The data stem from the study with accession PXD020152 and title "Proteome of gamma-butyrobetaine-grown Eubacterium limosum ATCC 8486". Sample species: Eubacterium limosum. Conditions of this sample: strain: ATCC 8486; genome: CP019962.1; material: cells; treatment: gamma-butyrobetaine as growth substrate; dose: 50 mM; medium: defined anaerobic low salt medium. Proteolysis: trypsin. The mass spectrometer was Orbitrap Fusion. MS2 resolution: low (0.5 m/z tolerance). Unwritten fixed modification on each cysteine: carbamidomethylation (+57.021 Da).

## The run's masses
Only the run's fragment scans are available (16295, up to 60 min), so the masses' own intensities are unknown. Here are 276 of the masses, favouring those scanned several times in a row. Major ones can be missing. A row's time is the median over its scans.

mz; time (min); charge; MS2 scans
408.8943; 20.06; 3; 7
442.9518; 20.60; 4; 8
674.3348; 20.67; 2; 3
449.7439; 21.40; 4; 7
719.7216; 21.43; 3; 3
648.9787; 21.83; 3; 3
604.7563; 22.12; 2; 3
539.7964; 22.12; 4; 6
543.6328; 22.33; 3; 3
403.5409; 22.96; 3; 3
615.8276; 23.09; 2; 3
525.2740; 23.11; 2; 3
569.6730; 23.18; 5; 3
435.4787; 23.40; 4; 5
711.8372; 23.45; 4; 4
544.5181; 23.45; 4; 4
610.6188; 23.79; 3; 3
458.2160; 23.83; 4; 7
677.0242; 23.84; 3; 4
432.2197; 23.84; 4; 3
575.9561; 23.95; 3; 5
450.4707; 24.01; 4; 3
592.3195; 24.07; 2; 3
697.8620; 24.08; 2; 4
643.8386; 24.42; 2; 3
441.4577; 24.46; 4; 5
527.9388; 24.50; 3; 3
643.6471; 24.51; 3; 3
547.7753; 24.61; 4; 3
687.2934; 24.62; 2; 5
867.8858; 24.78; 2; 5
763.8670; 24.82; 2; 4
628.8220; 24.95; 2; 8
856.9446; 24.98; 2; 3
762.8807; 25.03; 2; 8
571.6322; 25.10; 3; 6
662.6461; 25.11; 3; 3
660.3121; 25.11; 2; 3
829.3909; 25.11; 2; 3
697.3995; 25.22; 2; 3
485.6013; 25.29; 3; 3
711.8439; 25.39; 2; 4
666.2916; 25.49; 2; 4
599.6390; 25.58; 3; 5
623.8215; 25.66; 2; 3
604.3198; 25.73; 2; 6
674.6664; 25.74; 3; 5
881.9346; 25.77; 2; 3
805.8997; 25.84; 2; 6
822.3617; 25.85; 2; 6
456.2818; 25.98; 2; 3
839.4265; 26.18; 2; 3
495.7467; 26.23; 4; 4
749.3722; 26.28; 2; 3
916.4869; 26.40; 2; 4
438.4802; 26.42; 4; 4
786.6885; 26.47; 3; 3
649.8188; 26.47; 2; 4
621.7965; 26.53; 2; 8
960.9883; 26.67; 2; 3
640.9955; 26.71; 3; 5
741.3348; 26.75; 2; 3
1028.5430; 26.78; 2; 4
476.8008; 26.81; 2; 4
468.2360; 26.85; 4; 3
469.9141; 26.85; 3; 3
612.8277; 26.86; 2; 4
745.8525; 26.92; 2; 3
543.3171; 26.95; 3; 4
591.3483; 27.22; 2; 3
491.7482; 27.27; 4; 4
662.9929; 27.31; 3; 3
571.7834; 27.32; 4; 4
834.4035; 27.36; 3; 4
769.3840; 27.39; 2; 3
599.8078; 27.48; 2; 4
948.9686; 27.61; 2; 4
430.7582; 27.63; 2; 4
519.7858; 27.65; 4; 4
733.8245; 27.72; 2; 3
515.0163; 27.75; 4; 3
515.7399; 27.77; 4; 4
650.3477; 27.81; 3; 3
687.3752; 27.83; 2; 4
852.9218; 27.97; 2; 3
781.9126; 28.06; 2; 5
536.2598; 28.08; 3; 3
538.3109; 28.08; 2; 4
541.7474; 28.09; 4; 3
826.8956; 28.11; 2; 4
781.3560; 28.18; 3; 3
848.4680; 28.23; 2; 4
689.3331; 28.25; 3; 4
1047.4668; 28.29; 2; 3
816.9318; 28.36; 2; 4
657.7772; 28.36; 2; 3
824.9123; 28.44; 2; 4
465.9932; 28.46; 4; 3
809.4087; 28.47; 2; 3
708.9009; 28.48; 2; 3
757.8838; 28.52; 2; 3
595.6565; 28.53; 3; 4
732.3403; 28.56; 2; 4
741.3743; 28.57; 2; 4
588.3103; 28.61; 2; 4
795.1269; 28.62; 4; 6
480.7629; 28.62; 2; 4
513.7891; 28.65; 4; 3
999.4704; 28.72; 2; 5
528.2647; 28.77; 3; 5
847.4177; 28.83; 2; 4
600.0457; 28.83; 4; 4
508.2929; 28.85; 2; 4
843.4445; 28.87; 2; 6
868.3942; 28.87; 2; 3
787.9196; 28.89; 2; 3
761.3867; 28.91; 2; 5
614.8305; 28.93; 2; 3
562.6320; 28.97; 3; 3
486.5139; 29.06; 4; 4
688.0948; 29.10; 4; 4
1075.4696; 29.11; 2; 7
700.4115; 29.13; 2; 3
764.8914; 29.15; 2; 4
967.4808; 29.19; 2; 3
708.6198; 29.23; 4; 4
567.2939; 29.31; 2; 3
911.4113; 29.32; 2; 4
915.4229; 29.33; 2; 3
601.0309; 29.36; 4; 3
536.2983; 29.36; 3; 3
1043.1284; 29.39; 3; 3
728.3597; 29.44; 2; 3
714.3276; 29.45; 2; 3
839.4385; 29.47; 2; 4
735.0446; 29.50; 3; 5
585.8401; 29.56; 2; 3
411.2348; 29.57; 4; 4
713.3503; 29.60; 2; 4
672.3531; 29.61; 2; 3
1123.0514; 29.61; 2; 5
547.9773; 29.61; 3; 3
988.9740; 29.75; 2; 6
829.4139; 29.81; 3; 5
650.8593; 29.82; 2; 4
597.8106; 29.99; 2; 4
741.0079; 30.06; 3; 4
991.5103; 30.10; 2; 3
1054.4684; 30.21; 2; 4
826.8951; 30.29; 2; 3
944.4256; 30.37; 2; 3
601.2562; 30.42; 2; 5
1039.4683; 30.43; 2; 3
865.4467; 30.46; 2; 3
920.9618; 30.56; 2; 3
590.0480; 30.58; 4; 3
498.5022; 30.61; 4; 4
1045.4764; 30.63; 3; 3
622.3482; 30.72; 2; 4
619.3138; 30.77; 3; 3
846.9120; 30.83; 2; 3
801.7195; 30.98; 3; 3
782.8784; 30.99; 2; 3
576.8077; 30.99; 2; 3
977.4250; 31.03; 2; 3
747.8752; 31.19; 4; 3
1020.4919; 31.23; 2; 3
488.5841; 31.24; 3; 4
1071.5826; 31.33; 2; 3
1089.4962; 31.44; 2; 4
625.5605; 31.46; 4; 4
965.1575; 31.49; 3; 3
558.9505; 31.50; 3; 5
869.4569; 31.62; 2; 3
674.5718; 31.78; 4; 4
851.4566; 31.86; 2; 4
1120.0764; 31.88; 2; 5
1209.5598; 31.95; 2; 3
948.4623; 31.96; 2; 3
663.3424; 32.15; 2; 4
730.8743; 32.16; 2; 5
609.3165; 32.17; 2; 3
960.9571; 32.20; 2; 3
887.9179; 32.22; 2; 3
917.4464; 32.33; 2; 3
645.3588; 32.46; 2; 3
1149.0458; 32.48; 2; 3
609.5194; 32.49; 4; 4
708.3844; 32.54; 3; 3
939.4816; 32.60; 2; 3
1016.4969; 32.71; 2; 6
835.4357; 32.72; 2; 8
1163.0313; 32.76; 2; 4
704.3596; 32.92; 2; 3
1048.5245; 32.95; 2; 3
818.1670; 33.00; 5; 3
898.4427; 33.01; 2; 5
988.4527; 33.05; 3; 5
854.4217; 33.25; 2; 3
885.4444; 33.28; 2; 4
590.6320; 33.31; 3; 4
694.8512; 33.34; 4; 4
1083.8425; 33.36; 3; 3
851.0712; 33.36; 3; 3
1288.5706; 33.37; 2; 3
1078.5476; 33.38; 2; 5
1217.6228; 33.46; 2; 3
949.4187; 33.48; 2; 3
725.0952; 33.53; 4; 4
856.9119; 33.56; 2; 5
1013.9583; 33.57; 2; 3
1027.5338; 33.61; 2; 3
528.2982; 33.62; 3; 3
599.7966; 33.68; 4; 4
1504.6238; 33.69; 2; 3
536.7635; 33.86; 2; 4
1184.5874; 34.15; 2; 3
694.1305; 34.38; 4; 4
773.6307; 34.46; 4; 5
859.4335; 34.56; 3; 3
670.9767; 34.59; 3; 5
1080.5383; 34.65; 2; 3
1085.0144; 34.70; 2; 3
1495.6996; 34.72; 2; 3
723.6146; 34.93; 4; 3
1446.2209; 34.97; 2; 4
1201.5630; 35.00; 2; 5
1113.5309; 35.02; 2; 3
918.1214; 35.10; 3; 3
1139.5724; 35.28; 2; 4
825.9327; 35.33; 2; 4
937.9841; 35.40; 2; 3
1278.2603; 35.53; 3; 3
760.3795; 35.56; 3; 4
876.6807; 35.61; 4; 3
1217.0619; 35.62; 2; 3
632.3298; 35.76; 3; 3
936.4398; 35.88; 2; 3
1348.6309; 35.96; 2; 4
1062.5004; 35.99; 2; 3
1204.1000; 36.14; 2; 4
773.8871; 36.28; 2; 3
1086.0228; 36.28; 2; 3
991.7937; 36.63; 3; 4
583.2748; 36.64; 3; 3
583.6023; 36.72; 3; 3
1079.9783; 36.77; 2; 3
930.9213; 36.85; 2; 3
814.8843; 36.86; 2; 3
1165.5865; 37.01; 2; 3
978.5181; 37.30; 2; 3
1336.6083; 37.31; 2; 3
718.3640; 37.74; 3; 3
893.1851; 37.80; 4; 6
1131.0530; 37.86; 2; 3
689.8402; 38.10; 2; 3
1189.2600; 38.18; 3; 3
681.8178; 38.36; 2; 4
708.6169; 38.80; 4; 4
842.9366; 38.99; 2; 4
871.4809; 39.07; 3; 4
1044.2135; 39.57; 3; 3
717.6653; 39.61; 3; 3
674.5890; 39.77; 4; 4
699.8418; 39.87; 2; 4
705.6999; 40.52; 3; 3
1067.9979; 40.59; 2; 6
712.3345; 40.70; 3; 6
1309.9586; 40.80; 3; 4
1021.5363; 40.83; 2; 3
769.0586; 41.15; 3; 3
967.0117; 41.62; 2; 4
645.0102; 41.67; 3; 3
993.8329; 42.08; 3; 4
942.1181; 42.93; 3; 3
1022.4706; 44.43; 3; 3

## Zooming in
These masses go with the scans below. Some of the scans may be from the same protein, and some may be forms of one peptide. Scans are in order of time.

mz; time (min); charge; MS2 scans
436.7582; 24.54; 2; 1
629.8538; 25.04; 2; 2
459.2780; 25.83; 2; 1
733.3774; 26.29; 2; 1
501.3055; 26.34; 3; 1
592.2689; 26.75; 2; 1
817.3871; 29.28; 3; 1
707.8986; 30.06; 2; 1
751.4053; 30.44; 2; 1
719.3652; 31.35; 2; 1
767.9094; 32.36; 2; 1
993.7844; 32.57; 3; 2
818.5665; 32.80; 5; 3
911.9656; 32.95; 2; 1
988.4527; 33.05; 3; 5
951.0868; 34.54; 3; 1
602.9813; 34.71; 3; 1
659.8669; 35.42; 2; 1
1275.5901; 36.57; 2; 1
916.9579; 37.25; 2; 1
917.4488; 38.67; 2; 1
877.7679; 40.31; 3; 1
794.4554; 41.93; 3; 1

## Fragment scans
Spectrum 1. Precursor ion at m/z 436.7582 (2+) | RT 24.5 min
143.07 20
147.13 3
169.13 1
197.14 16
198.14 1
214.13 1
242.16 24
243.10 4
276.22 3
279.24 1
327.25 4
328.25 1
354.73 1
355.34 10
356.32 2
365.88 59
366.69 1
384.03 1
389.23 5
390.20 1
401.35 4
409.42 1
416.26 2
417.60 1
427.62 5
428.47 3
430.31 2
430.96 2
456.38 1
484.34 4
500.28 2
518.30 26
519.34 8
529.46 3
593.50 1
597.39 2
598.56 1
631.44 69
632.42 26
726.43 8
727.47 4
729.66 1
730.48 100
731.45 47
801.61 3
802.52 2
Peptide matches:
1) AAVLEIEK, 0.99
Protein: Uncharacterized protein (B2M23_12640, A0AAC9QVF2)
Peaks accounted for:
730.48	y6
631.44	y5
365.88	y6^2
731.45	y6 M+1
632.42	y5 M+1
518.30	y4
242.16	b3
143.07	b2
355.34	b4
726.43	b7
519.34	y4 M+1
389.23	y3
484.34	b5
327.25	a4
401.35	y7^2
727.47	b7 M+1
147.13	y1
276.22	y2
801.61	y7
597.39	b6
356.32	b4 M+1
802.52	y7 M+1
390.20	y3 M+1
598.56	b6 M+1

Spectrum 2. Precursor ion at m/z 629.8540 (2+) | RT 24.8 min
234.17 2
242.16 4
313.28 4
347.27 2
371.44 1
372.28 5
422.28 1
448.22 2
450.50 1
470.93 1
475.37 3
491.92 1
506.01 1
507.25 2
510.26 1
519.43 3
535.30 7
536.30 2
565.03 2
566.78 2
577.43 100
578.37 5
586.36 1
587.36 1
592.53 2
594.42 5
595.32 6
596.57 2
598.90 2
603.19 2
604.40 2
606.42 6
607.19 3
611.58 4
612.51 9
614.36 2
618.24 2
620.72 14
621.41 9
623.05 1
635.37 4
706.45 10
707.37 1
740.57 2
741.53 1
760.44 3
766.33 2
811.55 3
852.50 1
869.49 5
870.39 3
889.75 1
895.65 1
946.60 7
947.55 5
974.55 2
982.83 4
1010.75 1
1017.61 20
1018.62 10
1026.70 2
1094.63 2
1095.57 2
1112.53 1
Peptide matches:
1) LQAGEQIATISK, 0.99
Protein: DNA gyrase subunit A (gyrA, A0AAC9QRL4)
Peaks accounted for:
1017.61	y10
620.72	parent-H2O^2
1018.62	y10 M+1
946.60	y9
947.55	y9 M+1
242.16	b2
313.28	b3
760.44	y7
811.55	b8
519.43	y5
1095.57	b11-NH3
234.17	y2
347.27	y3
1094.63	b11-H2O

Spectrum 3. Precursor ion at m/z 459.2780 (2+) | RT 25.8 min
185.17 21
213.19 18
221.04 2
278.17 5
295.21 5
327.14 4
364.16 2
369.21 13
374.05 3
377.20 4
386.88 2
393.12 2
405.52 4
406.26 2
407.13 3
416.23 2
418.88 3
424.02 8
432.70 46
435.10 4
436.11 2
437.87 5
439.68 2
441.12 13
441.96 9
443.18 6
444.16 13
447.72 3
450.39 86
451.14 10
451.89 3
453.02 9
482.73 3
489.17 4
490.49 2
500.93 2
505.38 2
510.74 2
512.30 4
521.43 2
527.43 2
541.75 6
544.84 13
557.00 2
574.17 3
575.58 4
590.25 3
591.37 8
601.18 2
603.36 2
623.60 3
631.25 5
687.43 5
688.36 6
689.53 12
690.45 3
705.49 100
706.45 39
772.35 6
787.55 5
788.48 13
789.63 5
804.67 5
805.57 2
Peptide matches:
1) IVNTLVMK, 0.99
Protein: IclR family transcriptional regulator (PTZ04_16430, A0ABT5UVG9)
Peaks accounted for:
705.49	y6
450.39	parent-H2O^2
706.45	y6 M+1
185.17	a2
213.19	b2
591.37	y5
278.17	y2
687.43	y6-H2O
377.20	y3

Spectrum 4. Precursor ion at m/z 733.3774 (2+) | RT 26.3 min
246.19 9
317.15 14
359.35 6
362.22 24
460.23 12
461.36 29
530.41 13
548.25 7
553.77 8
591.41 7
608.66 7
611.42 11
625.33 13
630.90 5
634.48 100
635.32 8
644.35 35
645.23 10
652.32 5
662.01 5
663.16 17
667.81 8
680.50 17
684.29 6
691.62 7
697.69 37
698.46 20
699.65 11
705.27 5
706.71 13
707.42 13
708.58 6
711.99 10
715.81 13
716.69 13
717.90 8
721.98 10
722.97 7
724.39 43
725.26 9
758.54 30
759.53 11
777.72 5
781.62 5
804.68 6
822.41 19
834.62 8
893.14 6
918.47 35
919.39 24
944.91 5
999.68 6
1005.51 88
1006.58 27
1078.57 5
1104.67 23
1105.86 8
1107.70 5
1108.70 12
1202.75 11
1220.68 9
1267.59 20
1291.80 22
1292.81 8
Peptide matches:
1) VVYVSCNPSTLAR, 0.99
Protein: 23S rRNA (Uracil-5-)-methyltransferase RumA (B2M23_14860, A0AAC9QW25)
Peaks accounted for:
634.48	y11^2
1005.51	y9
724.39	parent-H2O^2
644.35	y6
918.47	y8
758.54	y7
461.36	b4
362.22	b3
1104.67	y10
1291.80	b12
1267.59	y11
822.41	b7
530.41	b5-H2O or y5-NH3
460.23	y4
759.53	y7 M+1
1202.75	b11-H2O
645.23	y6 M+1
246.19	y2
1220.68	b11
1292.81	b12 M+1
1105.86	y10 M+1
548.25	b5
359.35	y3
1107.70	b10

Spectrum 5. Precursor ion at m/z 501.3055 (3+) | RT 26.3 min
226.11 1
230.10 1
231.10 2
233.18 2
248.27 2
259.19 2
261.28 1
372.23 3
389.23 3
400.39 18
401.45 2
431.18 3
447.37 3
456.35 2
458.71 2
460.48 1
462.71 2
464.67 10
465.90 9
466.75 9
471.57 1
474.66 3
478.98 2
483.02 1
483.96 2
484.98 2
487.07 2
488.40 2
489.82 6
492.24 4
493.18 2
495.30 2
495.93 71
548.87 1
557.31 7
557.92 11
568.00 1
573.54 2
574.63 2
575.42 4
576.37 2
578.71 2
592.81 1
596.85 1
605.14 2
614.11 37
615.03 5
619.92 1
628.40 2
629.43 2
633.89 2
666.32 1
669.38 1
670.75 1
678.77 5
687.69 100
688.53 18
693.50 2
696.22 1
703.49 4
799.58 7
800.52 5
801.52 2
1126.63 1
Peptide matches:
1) KFLADKPELLVTK, 0.99
Protein: Large ribosomal subunit protein uL13 (rplM, A0AAC9W2N6)
Peaks accounted for:
687.69	y12^2
614.11	y11^2
400.39	y7^2
464.67	y8^2
799.58	y7
575.42	b5
703.49	b6
389.23	b3
259.19	b2-NH3
578.71	b10^2

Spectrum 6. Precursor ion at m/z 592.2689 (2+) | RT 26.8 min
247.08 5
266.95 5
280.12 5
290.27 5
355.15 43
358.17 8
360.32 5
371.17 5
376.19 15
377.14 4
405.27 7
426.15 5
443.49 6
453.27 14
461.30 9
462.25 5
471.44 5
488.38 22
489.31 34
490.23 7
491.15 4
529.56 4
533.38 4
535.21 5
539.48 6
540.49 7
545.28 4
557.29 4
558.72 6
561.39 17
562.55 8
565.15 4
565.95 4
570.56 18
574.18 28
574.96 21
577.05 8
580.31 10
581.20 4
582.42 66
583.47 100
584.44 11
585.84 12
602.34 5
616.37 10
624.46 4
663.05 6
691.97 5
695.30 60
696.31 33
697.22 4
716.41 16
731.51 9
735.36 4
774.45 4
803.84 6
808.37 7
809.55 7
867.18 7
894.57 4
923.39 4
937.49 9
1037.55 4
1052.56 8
Peptide matches:
1) MDEIIEYDR, 0.99
Protein: DNA gyrase subunit A (gyrA, A0AAC9QRL4)
Peaks accounted for:
583.47	parent-H2O^2
582.42	y4
695.30	y5
489.31	b4
696.31	y5 M+1
376.19	b3
453.27	y3
461.30	a4
731.51	b6
937.49	y7
1052.56	y8
358.17	b3-H2O
490.23	b4 M+1
602.34	b5
247.08	b2
290.27	y2
894.57	b7
377.14	b3 M+1

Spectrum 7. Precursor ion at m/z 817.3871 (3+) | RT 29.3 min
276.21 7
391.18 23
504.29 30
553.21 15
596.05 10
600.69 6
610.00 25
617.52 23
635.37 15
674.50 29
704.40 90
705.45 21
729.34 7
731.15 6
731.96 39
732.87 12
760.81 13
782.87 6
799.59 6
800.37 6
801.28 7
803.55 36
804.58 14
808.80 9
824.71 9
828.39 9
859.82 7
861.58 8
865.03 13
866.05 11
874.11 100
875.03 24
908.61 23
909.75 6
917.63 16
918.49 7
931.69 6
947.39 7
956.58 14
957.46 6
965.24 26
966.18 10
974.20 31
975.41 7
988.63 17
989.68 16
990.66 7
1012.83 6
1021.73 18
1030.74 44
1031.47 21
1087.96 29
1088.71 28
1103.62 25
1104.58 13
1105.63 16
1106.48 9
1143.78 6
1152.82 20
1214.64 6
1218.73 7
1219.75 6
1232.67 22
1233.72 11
Peptide matches:
1) VYKEDPEEDIEDGQVSILDEK, 0.99
Protein: DNA gyrase subunit A (gyrA, A0AAC9QRL4)
Peaks accounted for:
874.11	b15^2
704.40	y6
1030.74	b18^2 or y18^2
731.96	b12^2
803.55	y7
974.20	b17^2
504.29	y4
674.50	b11^2
1087.96	b19^2
1103.62	y10
610.00	b10^2
391.18	y3
908.61	y16^2 or b16-H2O^2
1232.67	y11
705.45	y6 M+1
1152.82	b20^2
1021.73	b18-H2O^2 or y18-H2O^2
988.63	y9
1105.63	b9
917.63	b16^2
553.21	b9^2
635.37	b5
804.58	y7 M+1
1104.58	y10 M+1
760.81	b13^2
865.03	b15-H2O^2
1233.72	y11 M+1
824.71	b14^2
1106.48	b9 M+1
861.58	b7
859.82	y15^2
1218.73	b10
276.21	y2
931.69	y8
1214.64	y11-H2O
1143.78	b20-H2O^2
731.15	y13^2
1219.75	b10 M+1

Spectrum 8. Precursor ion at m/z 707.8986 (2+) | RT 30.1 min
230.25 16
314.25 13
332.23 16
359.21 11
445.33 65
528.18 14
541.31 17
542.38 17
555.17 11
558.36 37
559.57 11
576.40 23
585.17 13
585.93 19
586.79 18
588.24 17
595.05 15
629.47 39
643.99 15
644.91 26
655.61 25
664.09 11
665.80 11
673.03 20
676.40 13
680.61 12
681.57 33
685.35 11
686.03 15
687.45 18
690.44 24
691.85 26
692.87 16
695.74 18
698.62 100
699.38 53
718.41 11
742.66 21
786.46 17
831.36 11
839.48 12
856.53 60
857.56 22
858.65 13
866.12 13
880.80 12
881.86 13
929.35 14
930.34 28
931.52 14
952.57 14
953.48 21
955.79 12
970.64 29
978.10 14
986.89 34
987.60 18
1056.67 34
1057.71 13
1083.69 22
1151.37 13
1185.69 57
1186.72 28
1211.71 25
Peptide matches:
1) TQETVNLAILQGK, 0.99
Protein: IclR family transcriptional regulator (PTZ04_16430, A0ABT5UVG9)
Peaks accounted for:
698.62	parent-H2O^2
445.33	y4
856.53	y8
1185.69	y11
629.47	y6
558.36	y5
1056.67	y10
970.64	b9
1186.72	y11 M+1
1211.71	b11
1083.69	b10
953.48	b9-NH3
742.66	y7
786.46	b7
541.31	b5-H2O
542.38	b5-NH3
230.25	b2
332.23	y3
952.57	b9-H2O
1057.71	y10 M+1
314.25	y3-H2O
955.79	y9
839.48	b8-H2O
359.21	b3

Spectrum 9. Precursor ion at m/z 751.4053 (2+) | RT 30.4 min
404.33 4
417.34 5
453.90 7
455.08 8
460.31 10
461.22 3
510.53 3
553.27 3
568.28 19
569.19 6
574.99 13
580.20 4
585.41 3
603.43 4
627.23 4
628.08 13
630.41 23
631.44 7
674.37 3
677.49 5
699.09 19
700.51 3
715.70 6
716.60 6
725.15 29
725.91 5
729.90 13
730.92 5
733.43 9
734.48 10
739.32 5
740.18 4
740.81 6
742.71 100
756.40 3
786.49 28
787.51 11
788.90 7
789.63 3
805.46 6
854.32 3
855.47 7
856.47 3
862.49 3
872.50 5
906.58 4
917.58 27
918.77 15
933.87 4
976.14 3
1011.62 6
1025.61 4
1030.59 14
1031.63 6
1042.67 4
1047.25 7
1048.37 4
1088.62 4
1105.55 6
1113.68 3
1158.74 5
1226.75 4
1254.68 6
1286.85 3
Peptide matches:
1) QSGAQLMGVGIAIEK, 0.99
Protein: Xanthine phosphoribosyltransferase (xpt, A0AAC9QV49)
Peaks accounted for:
742.71	parent-H2O^2
786.49	y8
917.58	y9
630.41	y6
568.28	b6-NH3
918.77	y9 M+1
1030.59	y10
787.51	y8 M+1
460.31	y4
631.44	y6 M+1
855.47	b9-NH3
569.19	b6-NH3 M+1
1031.63	y10 M+1
1158.74	y11
872.50	b9
1025.61	b11-NH3
1042.67	b11
1226.75	b13
756.40	b8-NH3
856.47	b9-NH3 M+1
1113.68	b12
585.41	b6
1286.85	y13
461.22	y4 M+1

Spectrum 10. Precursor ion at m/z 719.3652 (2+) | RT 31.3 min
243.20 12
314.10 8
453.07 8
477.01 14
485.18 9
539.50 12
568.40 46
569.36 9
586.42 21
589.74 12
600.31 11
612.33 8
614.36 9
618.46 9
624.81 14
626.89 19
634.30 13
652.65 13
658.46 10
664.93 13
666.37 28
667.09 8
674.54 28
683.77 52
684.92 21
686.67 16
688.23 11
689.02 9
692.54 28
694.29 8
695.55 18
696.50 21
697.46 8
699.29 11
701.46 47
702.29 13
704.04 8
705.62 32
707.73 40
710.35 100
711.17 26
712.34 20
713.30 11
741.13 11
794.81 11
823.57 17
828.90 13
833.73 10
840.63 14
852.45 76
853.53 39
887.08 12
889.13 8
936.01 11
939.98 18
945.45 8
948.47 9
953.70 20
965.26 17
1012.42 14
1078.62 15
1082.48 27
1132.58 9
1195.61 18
Peptide matches:
1) EIIETPAFENFK, 0.90
Protein: DNA translocase FtsK (B2M23_17110, A0AAC9QYH4)
Peaks accounted for:
710.35	parent-H2O^2
852.45	y7
568.40	b5-H2O
853.53	y7 M+1
1082.48	y9
586.42	b5
953.70	y8
1195.61	y10
243.20	b2
485.18	b4
569.36	b5-H2O M+1

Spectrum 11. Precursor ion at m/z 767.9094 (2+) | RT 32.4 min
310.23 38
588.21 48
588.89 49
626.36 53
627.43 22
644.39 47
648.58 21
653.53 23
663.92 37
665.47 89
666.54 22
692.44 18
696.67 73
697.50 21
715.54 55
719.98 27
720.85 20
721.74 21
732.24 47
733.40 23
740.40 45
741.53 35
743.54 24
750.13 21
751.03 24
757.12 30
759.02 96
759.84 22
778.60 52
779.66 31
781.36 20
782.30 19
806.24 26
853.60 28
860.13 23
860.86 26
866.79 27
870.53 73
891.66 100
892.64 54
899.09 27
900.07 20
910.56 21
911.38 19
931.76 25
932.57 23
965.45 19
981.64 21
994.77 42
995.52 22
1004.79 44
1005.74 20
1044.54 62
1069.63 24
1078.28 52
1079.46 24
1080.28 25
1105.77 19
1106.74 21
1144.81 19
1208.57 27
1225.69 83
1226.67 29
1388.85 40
Peptide matches:
1) DANETIILNQLYK, 0.99
Protein: DNA gyrase subunit A (gyrA, A0AAC9QRL4)
Peaks accounted for:
891.66	y7
759.02	parent-H2O^2
665.47	y5
1225.69	b11
870.53	b8
892.64	y7 M+1
626.36	b6-H2O
778.60	y6
644.39	b6
740.40	b7-NH3
1004.79	y8
1388.85	b12
310.23	y2
779.66	y6 M+1
1226.67	b11 M+1
853.60	b8-NH3
666.54	y5 M+1
627.43	b6-H2O M+1
1005.74	y8 M+1
1105.77	y9

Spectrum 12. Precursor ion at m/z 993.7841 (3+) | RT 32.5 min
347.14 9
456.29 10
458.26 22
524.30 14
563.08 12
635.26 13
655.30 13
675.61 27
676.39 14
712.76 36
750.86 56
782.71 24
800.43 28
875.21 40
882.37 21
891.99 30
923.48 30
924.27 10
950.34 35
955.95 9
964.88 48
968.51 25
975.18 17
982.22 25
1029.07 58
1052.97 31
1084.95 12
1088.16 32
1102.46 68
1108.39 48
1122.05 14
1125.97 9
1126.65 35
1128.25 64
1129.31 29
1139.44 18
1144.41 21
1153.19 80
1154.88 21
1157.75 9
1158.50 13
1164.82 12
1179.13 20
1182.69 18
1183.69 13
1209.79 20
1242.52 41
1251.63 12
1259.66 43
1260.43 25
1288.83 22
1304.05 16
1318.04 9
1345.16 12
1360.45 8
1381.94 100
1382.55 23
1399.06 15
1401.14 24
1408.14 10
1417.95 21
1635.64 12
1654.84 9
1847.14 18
Peptide matches:
1) KM(+15.99)ESANYSDDGIATVSLEEFTNVDEAK, 0.90
Protein: Uncharacterized protein (B2M23_12640, A0AAC9QVF2)
Peaks accounted for:
1381.94	y12 or b25^2
1153.19	b21^2
1102.46	b20^2
1029.07	b19^2
964.88	b18^2
1259.66	b23^2
1052.97	y9
923.48	y8
675.61	y6
782.71	y14-H2O^2
1144.41	b21-H2O^2
1164.82	y10-NH3
1157.75	b10

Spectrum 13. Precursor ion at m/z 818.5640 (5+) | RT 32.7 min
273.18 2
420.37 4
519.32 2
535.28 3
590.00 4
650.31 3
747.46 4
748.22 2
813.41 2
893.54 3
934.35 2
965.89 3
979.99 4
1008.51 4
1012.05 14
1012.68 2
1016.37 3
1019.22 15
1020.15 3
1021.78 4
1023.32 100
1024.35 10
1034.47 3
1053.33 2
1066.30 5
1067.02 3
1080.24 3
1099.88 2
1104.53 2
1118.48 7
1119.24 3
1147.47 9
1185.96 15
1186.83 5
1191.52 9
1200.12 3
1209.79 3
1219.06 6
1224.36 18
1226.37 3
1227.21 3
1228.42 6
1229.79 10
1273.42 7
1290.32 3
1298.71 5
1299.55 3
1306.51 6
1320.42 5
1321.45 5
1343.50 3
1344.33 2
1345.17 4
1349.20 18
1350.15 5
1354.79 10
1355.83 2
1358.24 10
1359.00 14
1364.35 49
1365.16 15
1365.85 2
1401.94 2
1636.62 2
Peptide matches: not identified

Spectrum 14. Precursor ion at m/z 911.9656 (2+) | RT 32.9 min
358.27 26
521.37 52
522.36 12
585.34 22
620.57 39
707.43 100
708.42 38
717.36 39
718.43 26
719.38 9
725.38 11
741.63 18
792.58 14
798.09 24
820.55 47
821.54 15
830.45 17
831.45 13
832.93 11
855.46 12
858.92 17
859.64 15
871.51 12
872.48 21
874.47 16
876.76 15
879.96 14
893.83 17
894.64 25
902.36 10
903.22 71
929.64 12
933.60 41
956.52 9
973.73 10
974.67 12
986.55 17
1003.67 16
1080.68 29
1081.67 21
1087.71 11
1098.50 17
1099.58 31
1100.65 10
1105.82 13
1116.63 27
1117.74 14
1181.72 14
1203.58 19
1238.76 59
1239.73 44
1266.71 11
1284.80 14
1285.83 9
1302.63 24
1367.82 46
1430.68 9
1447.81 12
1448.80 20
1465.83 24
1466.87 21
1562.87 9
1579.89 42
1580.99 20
Peptide matches:
1) LDLNEGTM(+15.99)ILSVYNPK, 0.99
Protein: Uncharacterized protein (B2M23_12640, A0AAC9QVF2)
Peaks accounted for:
707.43	y6
903.22	parent-H2O^2
1238.76	y11
521.37	y4
820.55	y7
1367.82	y12
1239.73	y11 M+1
1579.89	b14
933.60	y8
620.57	y5
708.42	y6 M+1
1099.58	b10-NH3
1080.68	y9
1116.63	b10
358.27	y3
1302.63	b12
798.09	y14^2
1465.83	b13
585.34	b5
872.48	b8-H2O
1081.67	y9 M+1
1466.87	b13 M+1
1580.99	b14 M+1
1448.80	b13-NH3
1203.58	b11
741.63	y13^2
986.55	b9-NH3
1003.67	b9
821.54	y7 M+1
1181.72	y10
1117.74	b10 M+1
1284.80	b12-H2O
1447.81	b13-H2O
522.36	y4 M+1
855.46	y15^2
725.38	b7-H2O
1100.65	b10-NH3 M+1
1285.83	b12-H2O M+1
1562.87	b14-NH3

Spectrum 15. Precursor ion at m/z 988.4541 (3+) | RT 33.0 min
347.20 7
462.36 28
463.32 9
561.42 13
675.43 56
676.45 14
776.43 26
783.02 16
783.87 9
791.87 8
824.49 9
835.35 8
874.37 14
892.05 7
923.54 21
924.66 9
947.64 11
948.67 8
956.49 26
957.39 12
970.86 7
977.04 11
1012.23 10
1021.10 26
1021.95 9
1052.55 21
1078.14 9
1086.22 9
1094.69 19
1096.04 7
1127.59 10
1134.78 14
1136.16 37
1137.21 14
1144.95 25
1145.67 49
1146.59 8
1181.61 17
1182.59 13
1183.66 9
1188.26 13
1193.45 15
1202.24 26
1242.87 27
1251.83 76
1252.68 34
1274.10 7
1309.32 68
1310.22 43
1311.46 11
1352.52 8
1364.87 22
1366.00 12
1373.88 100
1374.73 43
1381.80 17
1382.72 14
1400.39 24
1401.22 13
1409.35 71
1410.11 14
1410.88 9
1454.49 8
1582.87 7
Relative to scan 12, this peptide measures about 15.99 Da lighter. Recurring here: scan 12's y6, y8 and y9. Shifted by that mass, divided by the ion's charge: that scan's b18^2 to 956.49, b19^2 to 1021.10, b20^2 to 1094.69, b21^2 to 1144.95, b23^2 to 1251.83.
Peptide matches:
1) KMESANYSDDGIATVSLEEFTNVDEAK, 0.99
Protein: Uncharacterized protein (B2M23_12640, A0AAC9QVF2)
Peaks accounted for:
1373.88	b25^2
1251.83	b23^2
1409.35	b26^2
1309.32	b24^2
675.43	y6
1136.16	b21-H2O^2
462.36	y4
1242.87	b23-H2O^2
956.49	b18^2
1021.10	b19^2
1202.24	b22^2
776.43	y7
1144.95	b21^2
1400.39	b26-H2O^2
1364.87	b25-H2O^2
923.54	y8
1052.55	y9
1094.69	b20^2
1181.61	y10
1381.80	y12
676.45	y6 M+1
1182.59	y10 M+1
561.42	y5
947.64	b18-H2O^2
1012.23	b19-H2O^2
824.49	b7
463.32	y4 M+1
924.66	y8 M+1
1352.52	y25^2
835.35	b16^2
892.05	b17^2
347.20	y3
1582.87	b15

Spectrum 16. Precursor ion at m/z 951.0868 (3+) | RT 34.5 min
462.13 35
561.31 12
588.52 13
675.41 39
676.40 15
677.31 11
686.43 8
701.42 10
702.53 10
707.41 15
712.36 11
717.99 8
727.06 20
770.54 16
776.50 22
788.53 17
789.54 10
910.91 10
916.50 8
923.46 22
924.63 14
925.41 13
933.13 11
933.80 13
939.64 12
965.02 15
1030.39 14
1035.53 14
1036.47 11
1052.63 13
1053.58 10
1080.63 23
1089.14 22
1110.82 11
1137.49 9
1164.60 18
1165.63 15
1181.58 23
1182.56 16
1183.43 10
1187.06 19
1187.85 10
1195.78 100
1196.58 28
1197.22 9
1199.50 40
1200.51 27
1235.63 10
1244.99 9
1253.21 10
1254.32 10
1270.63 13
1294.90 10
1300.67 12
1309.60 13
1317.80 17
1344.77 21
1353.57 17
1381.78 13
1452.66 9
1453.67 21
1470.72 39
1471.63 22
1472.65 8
Relative to scan 12, this peptide measures about 128.09 Da lighter. The peaks in common include scan 12's y6, y8 and y9. Moved by the same mass, divided by the ion's charge: that scan's b19^2 to 965.02 (b18^2 here), b21^2 to 1089.14 (b20^2 here), b23^2 to 1195.78 (b22^2 here).
Peptide matches:
1) M(+15.99)ESANYSDDGIATVSLEEFTNVDEAK, 0.99
Protein: Uncharacterized protein (B2M23_12640, A0AAC9QVF2)
Peaks accounted for:
1195.78	b22^2
1199.50	b11
1470.72	b14
675.41	y6
462.13	y4
1200.51	b11 M+1
1181.58	y10
923.46	y8
1089.14	b20^2
776.50	y7
1471.63	b14 M+1
1317.80	b24^2
1353.57	b13-H2O or b25^2
1182.56	y10 M+1
770.54	b15-H2O^2
676.40	y6 M+1
965.02	b18^2
1035.53	y9-NH3
924.63	y8 M+1
1270.63	b12
1381.78	y12
1052.63	y9
561.31	y5
1036.47	y9-NH3 M+1
712.36	b6
1253.21	b23^2
1053.58	y9 M+1
1452.66	b14-H2O
686.43	b13^2

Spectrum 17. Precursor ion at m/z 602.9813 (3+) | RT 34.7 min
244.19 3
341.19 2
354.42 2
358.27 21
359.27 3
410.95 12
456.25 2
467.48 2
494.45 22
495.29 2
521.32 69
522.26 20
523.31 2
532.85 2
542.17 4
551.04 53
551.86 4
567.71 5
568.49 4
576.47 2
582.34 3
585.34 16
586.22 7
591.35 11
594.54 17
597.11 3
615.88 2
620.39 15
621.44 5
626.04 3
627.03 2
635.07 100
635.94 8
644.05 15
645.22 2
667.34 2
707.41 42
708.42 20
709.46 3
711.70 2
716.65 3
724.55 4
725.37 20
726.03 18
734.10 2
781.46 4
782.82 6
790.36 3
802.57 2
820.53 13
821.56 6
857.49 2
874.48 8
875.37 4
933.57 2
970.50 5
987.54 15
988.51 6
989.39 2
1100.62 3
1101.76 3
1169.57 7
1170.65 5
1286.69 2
Compared with scan 14, the neutral mass is about 15.99 Da lighter. Shared peaks include scan 14's b5, y3, y4, y5, y6, y7 and y8. Shifted by that mass: that scan's b9 to 987.54, b10 to 1100.62, b12 to 1286.69.
Peptide matches:
1) LDLNEGTMILSVYNPK, 0.99
Protein: Uncharacterized protein (B2M23_12640, A0AAC9QVF2)
Peaks accounted for:
635.07	b12-H2O^2
521.32	y4
551.04	b10^2
707.41	y6
494.45	b9^2
358.27	y3
522.26	y4 M+1
725.37	b7-H2O or b13^2
708.42	y6 M+1
594.54	b11^2
585.34	b5
620.39	y5
644.05	b12^2
987.54	b9
820.53	y7
410.95	y7^2
874.48	b8
586.22	b5 M+1
1169.57	b11-H2O
988.51	b9 M+1
821.56	y7 M+1
621.44	y5 M+1
970.50	b9-NH3
875.37	b8 M+1
724.55	y13-H2O^2
597.11	parent-H2O^3
1100.62	b10
359.27	y3 M+1
244.19	y2
532.85	y9^2
467.48	y8^2
933.57	y8
456.25	b4
1286.69	b12

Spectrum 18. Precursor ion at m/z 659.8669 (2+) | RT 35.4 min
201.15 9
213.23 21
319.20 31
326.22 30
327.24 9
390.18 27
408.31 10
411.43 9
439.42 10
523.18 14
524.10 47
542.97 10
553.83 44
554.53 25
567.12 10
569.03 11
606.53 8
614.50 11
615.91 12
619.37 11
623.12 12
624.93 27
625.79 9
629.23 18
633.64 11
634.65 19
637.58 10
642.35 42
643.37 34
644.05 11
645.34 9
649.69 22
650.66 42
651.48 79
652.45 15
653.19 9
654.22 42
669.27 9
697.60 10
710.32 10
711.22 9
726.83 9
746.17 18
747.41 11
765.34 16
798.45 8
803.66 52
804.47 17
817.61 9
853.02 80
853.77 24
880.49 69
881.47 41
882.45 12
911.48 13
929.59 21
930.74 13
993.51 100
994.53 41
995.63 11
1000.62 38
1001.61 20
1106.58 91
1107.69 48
Peptide matches:
1) VLIIDDFLAN(+0.98)GK, 0.90
Protein: Xanthine phosphoribosyltransferase (xpt, A0AAC9QV49)
Peaks accounted for:
993.51	y9
1106.58	y10
880.49	y8
1107.69	y10 M+1
553.83	y10^2
650.66	parent-H2O^2
994.53	y9 M+1
881.47	y8 M+1
1000.62	b9
319.20	y3
326.22	b3
390.18	y4
554.53	b5
213.23	b2
929.59	b8
1001.61	b9 M+1
765.34	y7
930.74	b8 M+1
911.48	b8-H2O
439.42	b4
411.43	a4
798.45	b7-H2O

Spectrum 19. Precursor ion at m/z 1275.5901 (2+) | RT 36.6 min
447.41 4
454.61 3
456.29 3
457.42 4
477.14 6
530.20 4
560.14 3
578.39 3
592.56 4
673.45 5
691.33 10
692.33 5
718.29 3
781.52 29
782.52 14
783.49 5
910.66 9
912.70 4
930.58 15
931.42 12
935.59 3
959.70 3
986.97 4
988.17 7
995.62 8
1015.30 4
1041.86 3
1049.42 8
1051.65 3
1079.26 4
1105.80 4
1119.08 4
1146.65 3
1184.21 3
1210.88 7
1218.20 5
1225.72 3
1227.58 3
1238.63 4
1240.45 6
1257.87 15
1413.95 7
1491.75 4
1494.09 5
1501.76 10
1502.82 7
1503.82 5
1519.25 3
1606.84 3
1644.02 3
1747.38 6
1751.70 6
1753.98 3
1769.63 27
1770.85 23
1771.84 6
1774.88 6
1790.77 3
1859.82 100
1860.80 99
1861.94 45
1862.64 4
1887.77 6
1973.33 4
Peptide matches:
1) DTVDFIPNFDESEMEPEVLPAR, 0.90
Protein: DNA gyrase subunit A (gyrA, A0AAC9QRL4)
Peaks accounted for:
1859.82	y16
1860.80	y16 M+1
781.52	y7
1769.63	b15
930.58	y16^2
1257.87	y11
782.52	y7 M+1
1501.76	y13
691.33	b6
910.66	y8
1049.42	b9
1502.82	y13 M+1
1751.70	b15-H2O
1218.20	y21^2
692.33	b6 M+1
673.45	b6-H2O
1491.75	b13-H2O
986.97	y17^2
1146.65	b10-H2O
578.39	b5
456.29	y4
560.14	b5-H2O

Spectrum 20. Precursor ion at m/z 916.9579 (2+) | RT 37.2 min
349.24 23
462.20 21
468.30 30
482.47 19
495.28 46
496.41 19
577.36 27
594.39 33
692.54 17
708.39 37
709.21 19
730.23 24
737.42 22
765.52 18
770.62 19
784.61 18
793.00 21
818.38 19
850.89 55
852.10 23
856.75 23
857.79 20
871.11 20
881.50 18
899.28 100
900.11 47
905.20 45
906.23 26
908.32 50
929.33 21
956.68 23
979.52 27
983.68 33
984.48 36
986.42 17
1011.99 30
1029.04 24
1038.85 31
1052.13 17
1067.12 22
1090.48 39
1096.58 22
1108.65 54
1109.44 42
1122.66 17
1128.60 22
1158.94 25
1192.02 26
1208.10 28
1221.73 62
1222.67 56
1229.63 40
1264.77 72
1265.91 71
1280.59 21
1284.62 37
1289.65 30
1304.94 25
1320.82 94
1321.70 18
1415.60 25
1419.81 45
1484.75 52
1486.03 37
Peptide matches:
1) ENGLVVLEEICDISSR, 0.99
Protein: ATP phosphoribosyltransferase (hisG, A0AAC9QSL6)
Peaks accounted for:
1320.82	y11
1221.73	y10
1222.67	y10 M+1
1108.65	y9
1484.75	b13
908.32	parent-H2O^2
1419.81	y12
983.68	b9
594.39	b6-H2O
979.52	y8
577.36	y5
349.24	y3
1096.58	b10
737.42	y6
1321.70	y11 M+1

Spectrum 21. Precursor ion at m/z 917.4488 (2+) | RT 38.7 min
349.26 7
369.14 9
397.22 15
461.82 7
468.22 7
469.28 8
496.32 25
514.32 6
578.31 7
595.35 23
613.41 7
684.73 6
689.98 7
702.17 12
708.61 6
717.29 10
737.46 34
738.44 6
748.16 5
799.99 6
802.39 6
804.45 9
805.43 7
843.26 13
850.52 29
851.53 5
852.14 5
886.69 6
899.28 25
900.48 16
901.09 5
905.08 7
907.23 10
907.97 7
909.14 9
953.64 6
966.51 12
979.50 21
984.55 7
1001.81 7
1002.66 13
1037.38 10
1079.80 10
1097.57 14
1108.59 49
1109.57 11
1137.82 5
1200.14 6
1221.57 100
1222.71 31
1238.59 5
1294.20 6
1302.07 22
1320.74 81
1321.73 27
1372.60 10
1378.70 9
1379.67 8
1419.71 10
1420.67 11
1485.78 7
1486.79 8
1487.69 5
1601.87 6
Against scan 20, this peptide measures about 0.98 Da heavier. Shared peaks include that scan's y3, y6, y8, y9, y10, y11 and y12.
Peptide matches:
1) EN(+0.98)GLVVLEEICDISSR, 0.90
Protein: ATP phosphoribosyltransferase (hisG, A0AAC9QSL6)
Peaks accounted for:
1221.57	y10
1320.74	y11
1108.59	y9
737.46	y6
1222.71	y10 M+1
850.52	y7
1321.73	y11 M+1
496.32	b5-H2O
595.35	b6-H2O
979.50	y8
397.22	b4-H2O
1097.57	b10
966.51	b9-H2O
1109.57	y9 M+1
1420.67	y12 M+1
1372.60	b12
1419.71	y12
1079.80	b10-H2O
1486.79	b13 M+1
349.26	y3
613.41	b6
1485.78	b13
984.55	b9
738.44	y6 M+1
514.32	b5
708.61	b7-H2O
851.53	y7 M+1

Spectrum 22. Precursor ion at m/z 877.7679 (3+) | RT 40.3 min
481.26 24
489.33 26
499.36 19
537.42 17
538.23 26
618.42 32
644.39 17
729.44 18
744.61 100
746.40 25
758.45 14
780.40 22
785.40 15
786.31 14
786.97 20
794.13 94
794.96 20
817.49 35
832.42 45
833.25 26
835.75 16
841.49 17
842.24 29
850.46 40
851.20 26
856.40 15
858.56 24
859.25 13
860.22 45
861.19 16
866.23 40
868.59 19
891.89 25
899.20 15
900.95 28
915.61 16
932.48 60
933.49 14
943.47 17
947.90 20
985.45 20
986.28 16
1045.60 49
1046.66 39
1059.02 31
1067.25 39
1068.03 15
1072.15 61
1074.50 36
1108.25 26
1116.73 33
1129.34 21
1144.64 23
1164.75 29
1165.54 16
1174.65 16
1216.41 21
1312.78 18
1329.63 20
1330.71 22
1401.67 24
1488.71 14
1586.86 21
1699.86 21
Peptide matches:
1) EAAQVYGIEIVENAVLDAQENAER, 0.99
Protein: 23S rRNA (Uracil-5-)-methyltransferase RumA (B2M23_14860, A0AAC9QW25)
Peaks accounted for:
744.61	b14^2
794.13	b15^2
1072.15	b20^2
932.48	y8
1045.60	y9
832.42	b8
850.46	b16^2
1046.66	y9 M+1
1067.25	y19^2
1074.50	b10
817.49	y7
1116.73	y20^2
618.42	y5
1164.75	b22^2
489.33	y4
833.25	b8 M+1
746.40	y6
481.26	b5-H2O or b9^2
1144.64	y10
1129.34	b21^2
1586.86	b15
1216.41	y22^2
1699.86	b16
1329.63	y12
985.45	y18^2
499.36	b5
729.44	y6-NH3
943.47	b18^2 or b9-H2O
841.49	b16-H2O^2
644.39	b6-H2O
899.20	b17-H2O^2
933.49	y8 M+1

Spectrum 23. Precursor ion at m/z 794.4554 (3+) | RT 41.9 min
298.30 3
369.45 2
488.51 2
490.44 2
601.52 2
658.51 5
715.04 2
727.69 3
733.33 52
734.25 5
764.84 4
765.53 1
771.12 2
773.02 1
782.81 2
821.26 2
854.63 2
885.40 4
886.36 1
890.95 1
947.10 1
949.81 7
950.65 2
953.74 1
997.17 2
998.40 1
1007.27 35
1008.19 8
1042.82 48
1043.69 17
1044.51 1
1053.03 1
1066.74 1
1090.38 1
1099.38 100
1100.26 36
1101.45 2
Peptide matches:
1) AILADEQLVLNIIKDELTEIK, 0.99
Protein: DNA gyrase subunit A (gyrA, A0AAC9QRL4)
Peaks accounted for:
1099.38	y19^2
733.33	y19^3
1042.82	y18^2
1007.27	y17^2
949.81	y16^2
658.51	y11^2
764.84	y13^2
885.40	y15^2
298.30	b3
715.04	y12^2
854.63	b8
771.12	y20^3
997.17	b18^2
1066.74	b10

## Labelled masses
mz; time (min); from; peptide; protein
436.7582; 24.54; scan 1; AAVLEIEK; Uncharacterized protein (A0AAC9QVF2)
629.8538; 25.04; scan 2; LQAGEQIATISK; gyrA
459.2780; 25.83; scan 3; IVNTLVMK; IclR family transcriptional regulator (A0ABT5UVG9)
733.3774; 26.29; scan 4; VVYVSCNPSTLAR; 23S rRNA (Uracil-5-)-methyltransferase RumA (A0AAC9QW25)
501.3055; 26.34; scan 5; KFLADKPELLVTK; rplM
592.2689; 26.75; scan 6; MDEIIEYDR; gyrA
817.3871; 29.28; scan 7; VYKEDPEEDIEDGQVSILDEK; gyrA
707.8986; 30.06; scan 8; TQETVNLAILQGK; IclR family transcriptional regulator (A0ABT5UVG9)
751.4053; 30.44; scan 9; QSGAQLMGVGIAIEK; xpt
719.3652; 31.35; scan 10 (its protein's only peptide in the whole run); EIIETPAFENFK; DNA translocase FtsK (A0AAC9QYH4) (rests on one peptide)
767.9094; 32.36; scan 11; DANETIILNQLYK; gyrA
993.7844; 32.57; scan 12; KM(+15.99)ESANYSDDGIATVSLEEFTNVDEAK; Uncharacterized protein (A0AAC9QVF2)
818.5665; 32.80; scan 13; unassigned; -
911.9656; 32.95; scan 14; LDLNEGTM(+15.99)ILSVYNPK; Uncharacterized protein (A0AAC9QVF2)
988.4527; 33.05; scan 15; KMESANYSDDGIATVSLEEFTNVDEAK; Uncharacterized protein (A0AAC9QVF2)
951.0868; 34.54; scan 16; M(+15.99)ESANYSDDGIATVSLEEFTNVDEAK; Uncharacterized protein (A0AAC9QVF2)
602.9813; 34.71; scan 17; LDLNEGTMILSVYNPK; Uncharacterized protein (A0AAC9QVF2)
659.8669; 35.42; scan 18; VLIIDDFLAN(+0.98)GK; xpt
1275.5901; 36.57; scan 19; DTVDFIPNFDESEMEPEVLPAR; gyrA
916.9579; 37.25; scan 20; ENGLVVLEEICDISSR; hisG
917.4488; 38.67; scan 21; EN(+0.98)GLVVLEEICDISSR; hisG
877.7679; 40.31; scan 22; EAAQVYGIEIVENAVLDAQENAER; 23S rRNA (Uracil-5-)-methyltransferase RumA (A0AAC9QW25)
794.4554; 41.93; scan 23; AILADEQLVLNIIKDELTEIK; gyrA

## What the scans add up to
- Scans 1, 12, 14, 15, 16 and 17: 4 peptides of Uncharacterized protein (B2M23_12640, A0AAC9QVF2). These scans cover residues 12-46 and 55-70 of its 89 residues.
- Scans 2, 6, 7, 11, 19 and 23: 6 peptides of DNA gyrase subunit A (gyrA, A0AAC9QRL4). These scans cover residues 1-9, 143-164, 312-324, 465-485 and 802-834 of its 834 residues.
- Scans 3 and 8: 2 peptides of IclR family transcriptional regulator (PTZ04_16430, A0ABT5UVG9). These scans cover residues 63-70 and 116-128 of its 279 residues.
- Scans 4 and 22: 2 peptides of 23S rRNA (Uracil-5-)-methyltransferase RumA (B2M23_14860, A0AAC9QW25). These scans cover residues 319-342 and 397-409 of its 445 residues.
- Scans 9 and 18: 2 peptides of Xanthine phosphoribosyltransferase (xpt, A0AAC9QV49). These scans cover residues 121-132 and 143-157 of its 192 residues.